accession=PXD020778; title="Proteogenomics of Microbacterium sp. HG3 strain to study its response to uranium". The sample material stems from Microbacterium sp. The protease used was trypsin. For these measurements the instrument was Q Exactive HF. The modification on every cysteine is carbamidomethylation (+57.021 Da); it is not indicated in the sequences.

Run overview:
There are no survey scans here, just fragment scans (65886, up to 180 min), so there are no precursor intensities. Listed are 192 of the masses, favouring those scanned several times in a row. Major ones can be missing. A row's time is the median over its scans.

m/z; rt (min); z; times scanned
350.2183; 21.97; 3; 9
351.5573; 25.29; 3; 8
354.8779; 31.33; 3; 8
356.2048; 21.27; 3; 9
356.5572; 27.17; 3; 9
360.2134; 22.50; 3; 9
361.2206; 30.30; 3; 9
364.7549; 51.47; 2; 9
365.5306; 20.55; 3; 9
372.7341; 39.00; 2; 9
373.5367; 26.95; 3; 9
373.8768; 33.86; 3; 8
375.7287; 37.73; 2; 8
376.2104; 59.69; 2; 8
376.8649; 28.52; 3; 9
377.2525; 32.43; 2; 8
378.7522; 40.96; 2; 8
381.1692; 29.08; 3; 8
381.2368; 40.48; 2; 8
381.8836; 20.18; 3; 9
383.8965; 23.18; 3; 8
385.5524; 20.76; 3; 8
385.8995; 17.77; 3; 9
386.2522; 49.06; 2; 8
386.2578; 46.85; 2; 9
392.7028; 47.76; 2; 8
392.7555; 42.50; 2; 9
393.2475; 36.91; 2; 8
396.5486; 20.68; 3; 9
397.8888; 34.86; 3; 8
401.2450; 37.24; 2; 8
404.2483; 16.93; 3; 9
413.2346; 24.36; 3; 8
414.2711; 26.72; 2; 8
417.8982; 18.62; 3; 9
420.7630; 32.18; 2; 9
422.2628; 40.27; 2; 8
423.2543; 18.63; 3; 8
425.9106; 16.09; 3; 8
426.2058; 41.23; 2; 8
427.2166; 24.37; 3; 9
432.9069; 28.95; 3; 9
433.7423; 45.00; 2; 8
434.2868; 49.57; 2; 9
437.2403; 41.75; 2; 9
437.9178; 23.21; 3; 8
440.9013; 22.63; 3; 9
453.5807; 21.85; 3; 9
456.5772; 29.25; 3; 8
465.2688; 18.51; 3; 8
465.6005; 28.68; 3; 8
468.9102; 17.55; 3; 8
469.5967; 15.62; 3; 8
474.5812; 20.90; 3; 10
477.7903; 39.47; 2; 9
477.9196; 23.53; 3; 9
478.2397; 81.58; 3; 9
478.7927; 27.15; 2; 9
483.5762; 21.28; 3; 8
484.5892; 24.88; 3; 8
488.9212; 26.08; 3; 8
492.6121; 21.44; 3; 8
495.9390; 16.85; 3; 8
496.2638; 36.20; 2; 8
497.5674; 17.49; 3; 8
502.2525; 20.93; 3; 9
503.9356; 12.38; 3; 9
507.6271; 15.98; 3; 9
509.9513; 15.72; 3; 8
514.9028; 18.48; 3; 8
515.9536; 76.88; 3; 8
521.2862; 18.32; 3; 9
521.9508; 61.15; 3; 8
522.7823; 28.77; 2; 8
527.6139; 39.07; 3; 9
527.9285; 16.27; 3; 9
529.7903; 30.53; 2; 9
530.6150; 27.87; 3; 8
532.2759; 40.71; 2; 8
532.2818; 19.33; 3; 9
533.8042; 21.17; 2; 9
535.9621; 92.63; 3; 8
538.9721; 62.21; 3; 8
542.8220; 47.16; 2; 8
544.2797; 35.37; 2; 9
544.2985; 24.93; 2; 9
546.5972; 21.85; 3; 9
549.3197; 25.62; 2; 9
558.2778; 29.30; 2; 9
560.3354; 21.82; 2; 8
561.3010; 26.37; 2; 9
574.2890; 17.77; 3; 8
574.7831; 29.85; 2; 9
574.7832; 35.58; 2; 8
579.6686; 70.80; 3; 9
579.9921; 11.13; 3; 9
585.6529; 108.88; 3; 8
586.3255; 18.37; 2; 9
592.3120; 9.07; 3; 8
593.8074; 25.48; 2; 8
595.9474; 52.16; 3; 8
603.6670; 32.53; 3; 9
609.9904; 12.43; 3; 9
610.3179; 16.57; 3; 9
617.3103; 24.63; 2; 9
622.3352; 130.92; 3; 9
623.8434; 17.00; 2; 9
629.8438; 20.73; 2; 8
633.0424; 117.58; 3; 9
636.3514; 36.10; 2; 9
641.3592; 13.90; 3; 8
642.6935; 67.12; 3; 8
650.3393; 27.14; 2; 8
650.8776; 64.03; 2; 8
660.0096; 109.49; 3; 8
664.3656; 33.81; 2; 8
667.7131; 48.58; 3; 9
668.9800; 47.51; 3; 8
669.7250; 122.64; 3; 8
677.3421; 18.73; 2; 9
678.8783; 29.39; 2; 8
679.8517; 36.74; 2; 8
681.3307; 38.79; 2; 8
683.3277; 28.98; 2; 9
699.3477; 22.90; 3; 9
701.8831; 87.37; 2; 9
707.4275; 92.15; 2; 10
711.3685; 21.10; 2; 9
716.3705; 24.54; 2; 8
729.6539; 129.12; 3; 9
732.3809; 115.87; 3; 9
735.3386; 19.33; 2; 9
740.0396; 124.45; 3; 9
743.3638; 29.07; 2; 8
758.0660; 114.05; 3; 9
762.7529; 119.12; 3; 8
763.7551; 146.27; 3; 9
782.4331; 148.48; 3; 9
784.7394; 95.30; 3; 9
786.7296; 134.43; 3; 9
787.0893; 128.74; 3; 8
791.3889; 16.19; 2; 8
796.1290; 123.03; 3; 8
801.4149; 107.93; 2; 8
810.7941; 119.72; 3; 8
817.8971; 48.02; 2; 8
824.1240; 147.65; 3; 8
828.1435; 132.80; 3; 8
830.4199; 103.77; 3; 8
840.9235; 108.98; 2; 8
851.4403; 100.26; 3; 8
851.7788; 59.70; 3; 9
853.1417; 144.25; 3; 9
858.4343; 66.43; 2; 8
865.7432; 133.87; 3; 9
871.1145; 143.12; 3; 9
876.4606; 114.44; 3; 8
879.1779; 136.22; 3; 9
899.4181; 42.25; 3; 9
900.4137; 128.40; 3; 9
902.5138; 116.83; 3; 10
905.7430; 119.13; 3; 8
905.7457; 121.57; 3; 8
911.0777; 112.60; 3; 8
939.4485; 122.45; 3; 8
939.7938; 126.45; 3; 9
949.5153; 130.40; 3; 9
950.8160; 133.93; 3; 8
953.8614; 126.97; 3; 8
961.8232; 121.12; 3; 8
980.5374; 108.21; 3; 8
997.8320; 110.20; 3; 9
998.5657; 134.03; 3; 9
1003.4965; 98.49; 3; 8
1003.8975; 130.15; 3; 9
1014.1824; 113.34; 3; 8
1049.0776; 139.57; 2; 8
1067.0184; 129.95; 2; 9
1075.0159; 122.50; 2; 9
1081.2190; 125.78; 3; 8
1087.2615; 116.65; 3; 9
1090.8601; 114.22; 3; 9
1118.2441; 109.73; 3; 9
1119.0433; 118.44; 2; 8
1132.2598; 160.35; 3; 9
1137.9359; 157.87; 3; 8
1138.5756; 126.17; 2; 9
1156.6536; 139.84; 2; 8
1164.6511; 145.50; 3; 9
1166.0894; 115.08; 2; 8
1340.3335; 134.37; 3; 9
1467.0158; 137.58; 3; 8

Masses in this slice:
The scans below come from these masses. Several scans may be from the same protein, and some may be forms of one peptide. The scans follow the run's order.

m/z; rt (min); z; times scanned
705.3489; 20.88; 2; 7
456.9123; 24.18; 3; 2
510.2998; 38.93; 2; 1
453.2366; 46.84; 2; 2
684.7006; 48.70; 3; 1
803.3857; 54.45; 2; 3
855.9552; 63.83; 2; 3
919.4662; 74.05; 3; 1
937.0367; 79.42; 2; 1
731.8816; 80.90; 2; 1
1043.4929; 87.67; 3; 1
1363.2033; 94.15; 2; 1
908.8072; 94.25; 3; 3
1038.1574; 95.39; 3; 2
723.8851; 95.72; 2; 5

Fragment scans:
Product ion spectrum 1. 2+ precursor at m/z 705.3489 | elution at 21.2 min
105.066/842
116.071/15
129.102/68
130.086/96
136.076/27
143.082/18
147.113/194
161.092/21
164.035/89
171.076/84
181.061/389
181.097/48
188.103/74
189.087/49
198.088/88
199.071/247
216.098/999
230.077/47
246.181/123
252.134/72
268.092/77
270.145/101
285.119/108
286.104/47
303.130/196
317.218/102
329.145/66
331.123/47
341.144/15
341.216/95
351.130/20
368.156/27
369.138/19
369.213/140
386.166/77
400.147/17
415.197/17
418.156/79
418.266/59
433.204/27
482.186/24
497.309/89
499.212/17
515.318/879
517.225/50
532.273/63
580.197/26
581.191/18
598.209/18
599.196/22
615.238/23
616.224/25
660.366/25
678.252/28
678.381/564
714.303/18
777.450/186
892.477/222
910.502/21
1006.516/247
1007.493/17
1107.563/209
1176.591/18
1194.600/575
Best candidate: SQSTNDVYPTAVK, 0.99
Protein: Aspartate ammonia-lyase (PWF71_09765, A0AAJ5V9R9, Microbacterium maritypicum)
Fragment matches:
147.113: y1
246.181: y2
317.218: y3
418.266: y4
515.318: y5
678.381: y6
777.450: y7
892.477: y8
1006.516: y9
1107.563: y10
1194.600: y11
216.098: b2
303.130: b3
129.102: y1-H2O
130.086: y1-NH3
497.309: y5-H2O
660.366: y6-H2O
1176.591: y11-H2O
198.088: b2-H2O
199.071: b2-NH3
285.119: b3-H2O
286.104: b3-NH3
386.166: b4-H2O
615.238: b6-H2O
616.224: b6-NH3
714.303: b7-H2O
188.103: a2
161.092: int ST-CO
171.076: int ST-H2O
189.087: int ST
230.077: int ND
252.134: int PTA-H2O
270.145: int PTA
329.145: int NDV
331.123: int TND
369.213: int PTAV
418.156: int STND
433.204: int YPTA
136.076: immonium Y

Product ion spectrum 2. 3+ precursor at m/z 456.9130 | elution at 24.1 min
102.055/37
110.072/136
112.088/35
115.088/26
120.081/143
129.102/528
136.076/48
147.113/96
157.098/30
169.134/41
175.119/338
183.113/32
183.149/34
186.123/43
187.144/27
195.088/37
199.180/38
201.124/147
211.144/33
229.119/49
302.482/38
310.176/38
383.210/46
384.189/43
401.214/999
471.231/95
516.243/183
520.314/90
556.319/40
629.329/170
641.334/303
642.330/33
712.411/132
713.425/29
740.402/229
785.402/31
Best candidate: ANREIGVLDPER, 0.99
Protein: Aspartate ammonia-lyase (PWF71_09765, A0AAJ5V9R9, Microbacterium maritypicum)
Fragment matches:
175.119: y1
401.214: y3
516.243: y4
629.329: y5
785.402: y7
471.231: b4
641.334: b6
740.402: b7
383.210: y3-H2O
384.189: y3-NH3
712.411: a7
129.102: int GV-CO
157.098: int GV
201.124: int LD-CO
229.119: int LD
102.055: immonium E
112.088: immonium R-NH3

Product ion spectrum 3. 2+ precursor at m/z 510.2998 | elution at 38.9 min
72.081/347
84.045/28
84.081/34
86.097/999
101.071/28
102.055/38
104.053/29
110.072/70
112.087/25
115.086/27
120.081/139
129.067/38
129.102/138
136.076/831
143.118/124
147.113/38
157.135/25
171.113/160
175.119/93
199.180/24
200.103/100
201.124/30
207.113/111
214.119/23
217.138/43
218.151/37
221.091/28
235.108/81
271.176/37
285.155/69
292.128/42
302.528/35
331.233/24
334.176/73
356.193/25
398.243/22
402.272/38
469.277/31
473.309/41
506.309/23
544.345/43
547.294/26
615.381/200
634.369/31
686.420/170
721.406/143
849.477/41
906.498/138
Best candidate: IGYAAAAALAK, 0.99
Protein: Aspartate ammonia-lyase (PWF71_09765, A0AAJ5V9R9, Microbacterium maritypicum)
Fragment matches:
147.113: y1
218.151: y2
331.233: y3
402.272: y4
473.309: y5
544.345: y6
615.381: y7
686.420: y8
849.477: y9
906.498: y10
171.113: b2
334.176: b3
547.294: b6
129.102: y1-H2O
201.124: y2-NH3
143.118: a2
207.113: int YA-CO
214.119: int AAA
221.091: int GY
235.108: int YA
285.155: int AAAA
292.128: int GYA
84.081: immonium K-NH3
86.097: immonium L/I
136.076: immonium Y

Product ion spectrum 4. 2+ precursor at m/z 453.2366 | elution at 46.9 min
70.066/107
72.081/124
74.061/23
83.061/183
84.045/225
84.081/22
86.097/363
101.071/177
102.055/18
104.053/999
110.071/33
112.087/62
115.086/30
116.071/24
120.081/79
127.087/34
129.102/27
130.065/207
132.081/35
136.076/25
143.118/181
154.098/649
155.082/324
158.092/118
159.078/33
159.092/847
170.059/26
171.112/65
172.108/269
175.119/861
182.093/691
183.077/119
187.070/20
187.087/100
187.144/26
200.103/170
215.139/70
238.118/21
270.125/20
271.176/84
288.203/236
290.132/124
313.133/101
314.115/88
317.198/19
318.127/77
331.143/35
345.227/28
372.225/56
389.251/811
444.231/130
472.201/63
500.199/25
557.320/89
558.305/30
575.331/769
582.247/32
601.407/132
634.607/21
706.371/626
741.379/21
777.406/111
Best candidate: QAMWTLR, 0.99
Protein: Aspartate ammonia-lyase (PWF71_09765, A0AAJ5V9R9, Microbacterium maritypicum)
Fragment matches:
175.119: y1
288.203: y2
389.251: y3
575.331: y4
706.371: y5
777.406: y6
200.103: b2
331.143: b3
158.092: y1-NH3
271.176: y2-NH3
372.225: y3-NH3
557.320: y4-H2O
558.305: y4-NH3
182.093: b2-H2O
183.077: b2-NH3
313.133: b3-H2O
314.115: b3-NH3
500.199: b4-NH3
101.071: a1
172.108: a2
444.231: p-H2O++
187.144: int TL-CO
215.139: int TL
290.132: int MW-CO
318.127: int MW
74.061: immonium T
84.045: immonium Q-NH3
86.097: immonium L/I
104.053: immonium M
112.087: immonium R-NH3
159.092: immonium W

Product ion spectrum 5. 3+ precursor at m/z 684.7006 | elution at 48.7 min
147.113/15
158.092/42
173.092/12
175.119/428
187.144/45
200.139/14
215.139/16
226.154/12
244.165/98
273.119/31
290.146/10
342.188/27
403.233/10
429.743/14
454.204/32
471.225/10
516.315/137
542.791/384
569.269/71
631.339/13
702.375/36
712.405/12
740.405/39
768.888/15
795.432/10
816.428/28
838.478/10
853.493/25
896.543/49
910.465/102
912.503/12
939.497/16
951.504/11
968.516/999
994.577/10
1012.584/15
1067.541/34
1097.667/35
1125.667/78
Against scan 2, this peptide measures about 683.36 Da heavier. The peaks in common include scan 2's b4, b7 and y1.
Best candidate: ANREIGVLDPERADLIDR, 0.99
Protein: Aspartate ammonia-lyase (PWF71_09765, A0AAJ5V9R9, Microbacterium maritypicum)
Fragment matches:
175.119: y1
290.146: y2
403.233: y3
516.315: y4
631.339: y5
702.375: y6
429.743: y7++
542.791: y9++
342.188: b3
471.225: b4
740.405: b7
853.493: b8
968.516: b9
768.888: b14++
939.497: b17++
273.119: y2-NH3
1067.541: y9-NH3
454.204: b4-NH3
816.428: b15-H2O++
158.092: a2
712.405: a7
569.269: int PERAD

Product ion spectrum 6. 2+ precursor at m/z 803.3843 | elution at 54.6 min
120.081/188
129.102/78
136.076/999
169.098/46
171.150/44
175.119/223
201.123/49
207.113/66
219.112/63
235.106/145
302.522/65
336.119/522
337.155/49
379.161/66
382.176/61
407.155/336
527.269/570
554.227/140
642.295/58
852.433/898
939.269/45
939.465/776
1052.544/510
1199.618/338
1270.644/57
Best candidate: GDYAFLSPIDHTNR, 0.99
Protein: Aspartate ammonia-lyase (PWF71_09765, A0AAJ5V9R9, Microbacterium maritypicum)
Fragment matches:
175.119: y1
527.269: y4
642.295: y5
852.433: y7
939.465: y8
1052.544: y9
1199.618: y10
1270.644: y11
336.119: b3
407.155: b4
554.227: b5
379.161: a4
201.123: int LS
207.113: int YA-CO
219.112: int AF
235.106: int YA
382.176: int YAF
120.081: immonium F
136.076: immonium Y

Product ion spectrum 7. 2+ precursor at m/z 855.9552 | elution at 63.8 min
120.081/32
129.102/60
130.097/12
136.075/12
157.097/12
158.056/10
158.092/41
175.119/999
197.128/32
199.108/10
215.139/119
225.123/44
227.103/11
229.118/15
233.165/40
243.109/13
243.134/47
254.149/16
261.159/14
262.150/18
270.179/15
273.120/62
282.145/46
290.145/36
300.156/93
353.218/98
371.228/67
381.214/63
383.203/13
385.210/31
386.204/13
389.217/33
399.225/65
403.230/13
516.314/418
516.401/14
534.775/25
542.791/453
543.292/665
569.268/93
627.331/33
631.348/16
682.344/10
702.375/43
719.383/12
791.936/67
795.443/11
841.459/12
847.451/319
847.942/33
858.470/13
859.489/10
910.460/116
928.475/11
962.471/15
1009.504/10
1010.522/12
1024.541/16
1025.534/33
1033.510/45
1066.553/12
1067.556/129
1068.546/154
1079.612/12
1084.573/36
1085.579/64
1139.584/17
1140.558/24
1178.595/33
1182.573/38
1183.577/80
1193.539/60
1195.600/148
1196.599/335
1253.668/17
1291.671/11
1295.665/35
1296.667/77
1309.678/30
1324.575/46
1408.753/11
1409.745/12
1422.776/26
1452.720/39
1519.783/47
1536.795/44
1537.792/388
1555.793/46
Compared with scan 5, this peptide measures about 341.18 Da lighter. Recurring here: that scan's y1, y2, y3, y4, y5, y6 and y9++. Shifted by that mass: scan 5's b7 to 399.225 (b4 here), b9 to 627.331 (b6 here).
Best candidate: EIGVLDPERADLIDR, 0.99
Protein: Aspartate ammonia-lyase (PWF71_09765, A0AAJ5V9R9, Microbacterium maritypicum)
Fragment matches:
175.119: y1
290.145: y2
403.230: y3
516.314: y4
631.348: y5
702.375: y6
858.470: y7
1084.573: y9
542.791: y9++
243.134: b2
300.156: b3
399.225: b4
627.331: b6
1195.600: b11
1536.795: b14
158.092: y1-NH3
273.120: y2-NH3
386.204: y3-NH3
841.459: y7-NH3
1066.553: y9-H2O
1067.556: y9-NH3
1182.573: y10-NH3
1295.665: y11-NH3
225.123: b2-H2O
282.145: b3-H2O
381.214: b4-H2O
1519.783: b14-NH3
215.139: a2
371.228: a4
847.451: p-NH3++
129.102: int GV-CO
157.097: int GV
199.108: int PE-CO
227.103: int PE
229.118: int LD
270.179: int IGV
383.203: int PER
385.210: int GVLD
569.268: int PERAD

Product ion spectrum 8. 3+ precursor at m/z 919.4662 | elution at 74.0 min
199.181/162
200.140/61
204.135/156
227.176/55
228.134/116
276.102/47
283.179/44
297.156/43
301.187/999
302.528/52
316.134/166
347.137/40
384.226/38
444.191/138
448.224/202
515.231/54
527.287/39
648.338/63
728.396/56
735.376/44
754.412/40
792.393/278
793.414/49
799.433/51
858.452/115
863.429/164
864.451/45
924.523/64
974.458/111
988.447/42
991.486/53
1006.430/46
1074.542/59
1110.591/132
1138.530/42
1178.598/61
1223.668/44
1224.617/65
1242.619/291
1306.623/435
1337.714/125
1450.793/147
Best candidate: LLSSGPQAGLGEINLPAM(ox)QAGSSIM(ox)PGK, 0.99
Protein: Aspartate ammonia-lyase (PWF71_09765, A0AAJ5V9R9, Microbacterium maritypicum)
Fragment matches:
204.135: y2
301.187: y3
448.224: y4
648.338: y6
735.376: y7
792.393: y8
863.429: y9
991.486: y10
1138.530: y11
1306.623: y13
1178.598: y24++
227.176: b2
754.412: b8
924.523: b10
1110.591: b12
1223.668: b13
1337.714: b14
1450.793: b15
283.179: y3-H2O
384.226: y4-CH4SO
728.396: y8-CH4SO
799.433: y9-CH4SO
974.458: y10-NH3
1242.619: y13-CH4SO
793.414: b9-H2O
199.181: a2
200.140: int IN-CO
228.134: int IN
276.102: int M(ox)Q
297.156: int PQA
316.134: int PAM(ox)
347.137: int AM(ox)Q
444.191: int PAM(ox)Q
515.231: int PAM(ox)QA

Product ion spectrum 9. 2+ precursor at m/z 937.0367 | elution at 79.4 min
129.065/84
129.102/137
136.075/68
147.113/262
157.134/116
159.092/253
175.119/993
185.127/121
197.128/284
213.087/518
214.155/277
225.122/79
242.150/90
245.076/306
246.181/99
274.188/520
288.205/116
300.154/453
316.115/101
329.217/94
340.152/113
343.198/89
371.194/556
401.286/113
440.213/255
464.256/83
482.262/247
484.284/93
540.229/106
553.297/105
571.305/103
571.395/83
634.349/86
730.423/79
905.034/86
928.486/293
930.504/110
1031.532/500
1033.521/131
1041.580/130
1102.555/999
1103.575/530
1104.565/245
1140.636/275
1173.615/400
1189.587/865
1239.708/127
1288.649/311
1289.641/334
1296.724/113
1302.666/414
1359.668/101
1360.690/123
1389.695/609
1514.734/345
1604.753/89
Best candidate: RPISVYPDLVVGLAM(ox)VK, 0.90
Protein: Aspartate ammonia-lyase (PWF71_09765, A0AAJ5V9R9, Microbacterium maritypicum)
Fragment matches:
147.113: y1
246.181: y2
464.256: y4
634.349: y6
928.486: b8
1041.580: b9
1140.636: b10
1239.708: b11
1296.724: b12
129.102: y1-H2O
329.217: y3-CH4SO
905.034: p-CH4SO++
136.075: immonium Y
Further peaks fit a co-eluting peptide: ALDALSLSGDEATGANIVR (2+, m/z 936.99): y1 175.119, b2 185.127, y2 274.188, b3 300.154, b4 371.194, b6 571.305, y7 730.423, y9 930.504, y12 1189.587, y13 1302.666, y14 1389.695

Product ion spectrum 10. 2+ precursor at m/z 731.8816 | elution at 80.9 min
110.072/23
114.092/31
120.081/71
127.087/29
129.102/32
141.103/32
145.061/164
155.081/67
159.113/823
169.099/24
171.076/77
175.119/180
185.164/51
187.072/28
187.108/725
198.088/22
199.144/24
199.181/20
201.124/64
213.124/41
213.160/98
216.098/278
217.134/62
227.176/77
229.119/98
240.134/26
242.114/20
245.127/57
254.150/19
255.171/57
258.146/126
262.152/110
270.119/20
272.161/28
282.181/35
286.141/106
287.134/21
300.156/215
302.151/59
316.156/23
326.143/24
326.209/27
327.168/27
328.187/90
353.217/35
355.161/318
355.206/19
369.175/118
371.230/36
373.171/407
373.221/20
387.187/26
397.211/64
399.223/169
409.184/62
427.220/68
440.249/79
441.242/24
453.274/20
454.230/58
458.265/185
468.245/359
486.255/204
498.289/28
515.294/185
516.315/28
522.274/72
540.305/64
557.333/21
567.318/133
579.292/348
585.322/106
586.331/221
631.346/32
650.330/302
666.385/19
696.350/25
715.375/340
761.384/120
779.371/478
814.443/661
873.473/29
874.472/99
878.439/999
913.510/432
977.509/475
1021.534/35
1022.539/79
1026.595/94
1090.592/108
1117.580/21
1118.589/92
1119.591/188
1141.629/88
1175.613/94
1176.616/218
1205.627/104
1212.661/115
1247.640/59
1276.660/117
Best candidate: SVADLVVEAGLM(ox)SR, 0.99
Protein: Aspartate ammonia-lyase (PWF71_09765, A0AAJ5V9R9, Microbacterium maritypicum)
Fragment matches:
175.119: y1
262.152: y2
409.184: y3
522.274: y4
579.292: y5
650.330: y6
779.371: y7
878.439: y8
977.509: y9
1090.592: y10
1205.627: y11
1276.660: y12
187.108: b2
258.146: b3
373.171: b4
486.255: b5
585.322: b6
245.127: y2-NH3
515.294: y5-CH4SO
586.331: y6-CH4SO
715.375: y7-CH4SO
814.443: y8-CH4SO
913.510: y9-CH4SO
1026.595: y10-CH4SO
1141.629: y11-CH4SO
1212.661: y12-CH4SO
169.099: b2-H2O
240.134: b3-H2O
355.161: b4-H2O
468.245: b5-H2O
567.318: b6-H2O
666.385: b7-H2O
159.113: a2
557.333: a6
185.164: int LV-CO
187.072: int AD
199.144: int VV
201.124: int DL-CO
213.160: int LV
229.119: int DL
286.141: int VAD
300.156: int ADL
328.187: int DLV
399.223: int VADL
Further peaks fit a co-eluting peptide: SGAAGPFLEDVLER (2+, m/z 730.87): b2 145.061, b3 216.098, b4 287.134, y4 516.315, y5 631.346, y7 873.473

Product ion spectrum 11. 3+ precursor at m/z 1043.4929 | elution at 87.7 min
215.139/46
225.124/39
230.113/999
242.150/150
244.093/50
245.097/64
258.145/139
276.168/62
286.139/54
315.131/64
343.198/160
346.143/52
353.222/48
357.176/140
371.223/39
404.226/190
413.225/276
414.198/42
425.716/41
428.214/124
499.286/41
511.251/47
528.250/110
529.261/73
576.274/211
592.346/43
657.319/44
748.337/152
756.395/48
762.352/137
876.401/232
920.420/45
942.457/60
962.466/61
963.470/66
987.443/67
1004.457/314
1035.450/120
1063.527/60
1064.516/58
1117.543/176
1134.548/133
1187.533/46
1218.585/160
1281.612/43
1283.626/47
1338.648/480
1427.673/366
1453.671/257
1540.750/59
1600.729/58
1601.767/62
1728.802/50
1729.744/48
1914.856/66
Best candidate: TQLQDAVPM(ox)TLGQEFNGFATTLGYDHTR isolated at M+1, 0.90
Protein: Aspartate ammonia-lyase (PWF71_09765, A0AAJ5V9R9, Microbacterium maritypicum)
Fragment matches:
276.168: y2
413.225: y3
528.250: y4
748.337: y6
962.466: y8
1063.527: y9
1134.548: y10
1281.612: y11
1338.648: y12
1728.802: y15
1064.516: y19++
230.113: b2
343.198: b3
657.319: b6
756.395: b7
1117.543: y10-NH3
920.420: y16-NH3++
215.139: int TL
242.150: int QL
244.093: int QD
245.097: int PM(ox)
286.139: int DAV
315.131: int QDA
346.143: int PM(ox)T
357.176: int LQD
414.198: int QDAV
428.214: int LQDA
963.470: y8 isotope

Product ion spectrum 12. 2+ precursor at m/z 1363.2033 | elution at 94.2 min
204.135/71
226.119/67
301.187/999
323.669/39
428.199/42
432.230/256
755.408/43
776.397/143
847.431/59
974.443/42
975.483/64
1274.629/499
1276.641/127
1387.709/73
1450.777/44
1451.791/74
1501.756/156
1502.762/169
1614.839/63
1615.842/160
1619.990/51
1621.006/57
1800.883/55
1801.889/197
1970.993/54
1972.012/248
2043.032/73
Best candidate: LLSSGPQAGLGEIN(deam)LPAMQAGSSIMPGK, 0.35 / LLSSGPQ(deam)AGLGEINLPAMQAGSSIMPGK, 0.10
The site of the modification is ambiguous.
Protein: Aspartate ammonia-lyase (PWF71_09765, A0AAJ5V9R9, Microbacterium maritypicum), if the peptide is right
Fragment matches for the first candidate:
204.135: y2
301.187: y3
432.230: y4
776.397: y8
847.431: y9
975.483: y10
1274.629: y13
1387.709: y14
1502.762: y15
1615.842: y16
1801.889: y18
1972.012: y20
2043.032: y21
1451.791: b15
226.119: int PQ
428.199: int PAMQ

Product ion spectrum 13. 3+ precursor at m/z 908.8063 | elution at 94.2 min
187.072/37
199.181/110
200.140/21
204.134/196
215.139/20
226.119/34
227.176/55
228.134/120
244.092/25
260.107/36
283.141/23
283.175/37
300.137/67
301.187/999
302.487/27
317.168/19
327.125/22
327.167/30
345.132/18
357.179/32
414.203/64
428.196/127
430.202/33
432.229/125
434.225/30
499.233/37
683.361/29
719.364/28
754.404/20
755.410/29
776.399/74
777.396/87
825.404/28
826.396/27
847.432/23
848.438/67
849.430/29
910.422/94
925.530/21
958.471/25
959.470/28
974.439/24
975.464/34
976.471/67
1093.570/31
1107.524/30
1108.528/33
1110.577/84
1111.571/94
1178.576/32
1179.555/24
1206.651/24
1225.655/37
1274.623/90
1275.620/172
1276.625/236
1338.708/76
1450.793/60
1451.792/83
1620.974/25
Against scan 8, this peptide measures about 31.98 Da lighter. The peaks in common include scan 8's b2, b8, b12, b15, y2 and y3. Moved by the same mass: that scan's y13 to 1274.623.
Best candidate: LLSSGPQAGLGEINLPAMQAGSSIMPGK, 0.90
Protein: Aspartate ammonia-lyase (PWF71_09765, A0AAJ5V9R9, Microbacterium maritypicum)
Fragment matches:
204.134: y2
301.187: y3
432.229: y4
719.364: y7
776.399: y8
847.432: y9
1274.623: y13
227.176: b2
683.361: b7
754.404: b8
1110.577: b12
1450.793: b15
283.175: y3-H2O
958.471: y10-NH3
1093.570: b12-NH3
1206.651: b13-NH3
199.181: a2
187.072: int GE
200.140: int IN-CO
226.119: int PQ
228.134: int IN
260.107: int MQ
283.141: int GPQ
300.137: int PAM
357.179: int EIN
428.196: int PAMQ
499.233: int PAMQA
959.470: y10-NH3 isotope
1111.571: b12 isotope
1451.792: b15 isotope

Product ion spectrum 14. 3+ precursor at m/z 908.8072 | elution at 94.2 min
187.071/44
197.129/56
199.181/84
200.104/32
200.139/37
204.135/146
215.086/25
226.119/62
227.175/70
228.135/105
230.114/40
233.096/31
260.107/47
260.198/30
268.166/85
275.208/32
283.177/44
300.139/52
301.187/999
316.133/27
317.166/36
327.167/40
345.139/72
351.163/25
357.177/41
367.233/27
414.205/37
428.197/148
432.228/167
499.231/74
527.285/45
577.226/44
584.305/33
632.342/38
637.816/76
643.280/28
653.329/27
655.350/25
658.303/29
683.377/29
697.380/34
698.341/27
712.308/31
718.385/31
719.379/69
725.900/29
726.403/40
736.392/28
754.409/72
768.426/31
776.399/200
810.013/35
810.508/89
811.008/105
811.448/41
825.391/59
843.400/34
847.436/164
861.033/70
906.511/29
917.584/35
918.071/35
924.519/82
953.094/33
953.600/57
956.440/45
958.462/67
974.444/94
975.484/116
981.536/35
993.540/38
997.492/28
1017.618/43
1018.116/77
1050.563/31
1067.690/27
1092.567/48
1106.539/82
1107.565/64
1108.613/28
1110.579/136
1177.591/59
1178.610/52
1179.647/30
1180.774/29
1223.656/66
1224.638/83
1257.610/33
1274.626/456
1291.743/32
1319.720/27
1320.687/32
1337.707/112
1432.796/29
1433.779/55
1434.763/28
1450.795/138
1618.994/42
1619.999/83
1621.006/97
The same precursor as scan 13 and at about the same time. Recurring here: that scan's b15, y2, y3, y4, y7, y8, y9 and y13.
Best candidate: LLSSGPQAGLGEINLPAMQAGSSIMPGK, 0.99
Protein: Aspartate ammonia-lyase (PWF71_09765, A0AAJ5V9R9, Microbacterium maritypicum)
Fragment matches:
204.135: y2
301.187: y3
432.228: y4
632.342: y6
719.379: y7
776.399: y8
847.436: y9
975.484: y10
1106.539: y11
1274.626: y13
637.816: y13++
227.175: b2
683.377: b7
754.409: b8
924.519: b10
981.536: b11
1110.579: b12
1223.656: b13
1337.707: b14
1450.795: b15
283.177: y3-H2O
958.462: y10-NH3
1257.610: y13-NH3
736.392: b8-H2O
906.511: b10-H2O
1092.567: b12-H2O
1320.687: b14-NH3
1432.796: b15-H2O
1433.779: b15-NH3
199.181: a2
187.071: int GE
200.104: int QA
200.139: int IN-CO
226.119: int PQ
228.135: int IN
260.107: int MQ
300.139: int PAM
357.177: int EIN
428.197: int PAMQ
499.231: int PAMQA

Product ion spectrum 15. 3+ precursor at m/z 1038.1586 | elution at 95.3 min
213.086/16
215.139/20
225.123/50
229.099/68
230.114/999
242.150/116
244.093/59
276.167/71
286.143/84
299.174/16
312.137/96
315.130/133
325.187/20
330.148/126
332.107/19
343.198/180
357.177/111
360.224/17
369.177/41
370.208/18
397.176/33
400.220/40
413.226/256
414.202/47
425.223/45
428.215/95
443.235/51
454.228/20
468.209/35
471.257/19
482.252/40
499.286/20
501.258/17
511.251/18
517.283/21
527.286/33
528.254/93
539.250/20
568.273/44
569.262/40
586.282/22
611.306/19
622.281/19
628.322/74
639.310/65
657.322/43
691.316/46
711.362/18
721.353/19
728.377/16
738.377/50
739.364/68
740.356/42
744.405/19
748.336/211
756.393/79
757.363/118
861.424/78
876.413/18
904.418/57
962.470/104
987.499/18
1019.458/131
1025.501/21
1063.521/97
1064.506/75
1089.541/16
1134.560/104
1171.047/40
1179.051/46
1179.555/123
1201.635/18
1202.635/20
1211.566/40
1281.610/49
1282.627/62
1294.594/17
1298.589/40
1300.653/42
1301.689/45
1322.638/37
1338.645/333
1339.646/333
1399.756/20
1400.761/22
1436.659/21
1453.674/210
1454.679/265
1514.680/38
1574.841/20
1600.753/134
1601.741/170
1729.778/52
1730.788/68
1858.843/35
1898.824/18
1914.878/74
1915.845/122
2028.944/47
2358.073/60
Best candidate: TQLQDAVPMTLGQEFNGFATTLGYDHTR isolated at M+1, 0.90
Protein: Aspartate ammonia-lyase (PWF71_09765, A0AAJ5V9R9, Microbacterium maritypicum)
Fragment matches:
276.167: y2
413.226: y3
528.254: y4
691.316: y5
748.336: y6
861.424: y7
962.470: y8
1063.521: y9
1134.560: y10
1281.610: y11
1338.645: y12
1064.506: y19++
230.114: b2
343.198: b3
471.257: b4
586.282: b5
657.322: b6
756.393: b7
213.086: b2-NH3
325.187: b3-H2O
454.228: b4-NH3
568.273: b5-H2O
569.262: b5-NH3
639.310: b6-H2O
738.377: b7-H2O
739.364: b7-NH3
215.139: int TL
229.099: int PM
242.150: int QL
244.093: int QD
286.143: int DAV
299.174: int LGQ
312.137: int PMT-H2O
315.130: int QDA
330.148: int PMT
357.177: int LQD
370.208: int QLQ
400.220: int TLGQ
414.202: int QDAV
428.215: int LQDA
443.235: int PMTL
1339.646: y12 isotope

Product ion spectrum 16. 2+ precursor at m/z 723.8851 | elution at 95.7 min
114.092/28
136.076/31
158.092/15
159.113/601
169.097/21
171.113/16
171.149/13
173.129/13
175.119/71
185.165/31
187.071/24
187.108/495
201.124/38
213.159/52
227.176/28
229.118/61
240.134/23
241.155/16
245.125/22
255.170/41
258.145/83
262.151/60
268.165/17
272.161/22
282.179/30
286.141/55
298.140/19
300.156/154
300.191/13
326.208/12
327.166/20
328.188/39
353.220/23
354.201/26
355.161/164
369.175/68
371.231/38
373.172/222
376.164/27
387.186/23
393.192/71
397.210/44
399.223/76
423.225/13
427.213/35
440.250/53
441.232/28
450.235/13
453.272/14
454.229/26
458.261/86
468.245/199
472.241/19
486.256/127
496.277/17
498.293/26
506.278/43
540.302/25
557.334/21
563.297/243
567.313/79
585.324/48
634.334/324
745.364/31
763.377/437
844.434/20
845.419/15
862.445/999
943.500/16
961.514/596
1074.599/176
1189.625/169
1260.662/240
Against scan 10, this peptide measures about 15.99 Da lighter. The peaks in common include scan 10's b2, b3, b4, b5, b6, y1 and y2. Moved by the same mass: that scan's y3 to 393.192, y4 to 506.278, y5 to 563.297, y6 to 634.334, y7 to 763.377.
Best candidate: SVADLVVEAGLMSR, 0.99
Protein: Aspartate ammonia-lyase (PWF71_09765, A0AAJ5V9R9, Microbacterium maritypicum)
Fragment matches:
175.119: y1
262.151: y2
393.192: y3
506.278: y4
563.297: y5
634.334: y6
763.377: y7
862.445: y8
961.514: y9
1074.599: y10
1189.625: y11
1260.662: y12
187.108: b2
258.145: b3
373.172: b4
486.256: b5
585.324: b6
158.092: y1-NH3
245.125: y2-NH3
376.164: y3-NH3
745.364: y7-H2O
844.434: y8-H2O
845.419: y8-NH3
943.500: y9-H2O
169.097: b2-H2O
240.134: b3-H2O
355.161: b4-H2O
468.245: b5-H2O
567.313: b6-H2O
159.113: a2
458.261: a5
557.334: a6
171.113: int VA
185.165: int LV-CO
187.071: int AD
201.124: int DL-CO
213.159: int LV
229.118: int DL
286.141: int VAD
300.156: int ADL
328.188: int DLV
399.223: int VADL

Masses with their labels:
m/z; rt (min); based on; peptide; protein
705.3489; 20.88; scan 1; SQSTNDVYPTAVK; Aspartate ammonia-lyase (A0AAJ5V9R9)
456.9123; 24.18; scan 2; ANREIGVLDPER; Aspartate ammonia-lyase (A0AAJ5V9R9)
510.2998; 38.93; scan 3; IGYAAAAALAK; Aspartate ammonia-lyase (A0AAJ5V9R9)
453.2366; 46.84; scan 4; QAMWTLR; Aspartate ammonia-lyase (A0AAJ5V9R9)
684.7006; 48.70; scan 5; ANREIGVLDPERADLIDR; Aspartate ammonia-lyase (A0AAJ5V9R9)
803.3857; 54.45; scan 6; GDYAFLSPIDHTNR; Aspartate ammonia-lyase (A0AAJ5V9R9)
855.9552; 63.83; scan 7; EIGVLDPERADLIDR; Aspartate ammonia-lyase (A0AAJ5V9R9)
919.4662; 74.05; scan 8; LLSSGPQAGLGEINLPAM(ox)QAGSSIM(ox)PGK; Aspartate ammonia-lyase (A0AAJ5V9R9)
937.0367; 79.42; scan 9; RPISVYPDLVVGLAM(ox)VK; Aspartate ammonia-lyase (A0AAJ5V9R9)
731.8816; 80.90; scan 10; SVADLVVEAGLM(ox)SR; Aspartate ammonia-lyase (A0AAJ5V9R9)
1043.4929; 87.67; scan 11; TQLQDAVPM(ox)TLGQEFNGFATTLGYDHTR isolated at M+1; Aspartate ammonia-lyase (A0AAJ5V9R9)
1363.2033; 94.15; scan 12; LLSSGPQAGLGEIN(deam)LPAMQAGSSIMPGK (only a guess); Aspartate ammonia-lyase (A0AAJ5V9R9), if the peptide is right
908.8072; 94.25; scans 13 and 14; LLSSGPQAGLGEINLPAMQAGSSIMPGK; Aspartate ammonia-lyase (A0AAJ5V9R9)
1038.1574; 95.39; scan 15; TQLQDAVPMTLGQEFNGFATTLGYDHTR isolated at M+1; Aspartate ammonia-lyase (A0AAJ5V9R9)
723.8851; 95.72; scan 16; SVADLVVEAGLMSR; Aspartate ammonia-lyase (A0AAJ5V9R9)

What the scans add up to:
- Scans 1, 2, 3, 4, 5, 6, 7, 8, 9, 10, 11, 13, 14, 15 and 16: 11 peptides of Aspartate ammonia-lyase (PWF71_09765, A0AAJ5V9R9, Microbacterium maritypicum). These scans cover residues 43-59, 65-82, 130-156, 193-220, 303-330, 384-390, 422-432 and 440-453 of its 486 residues. Scan 12 may belong here too.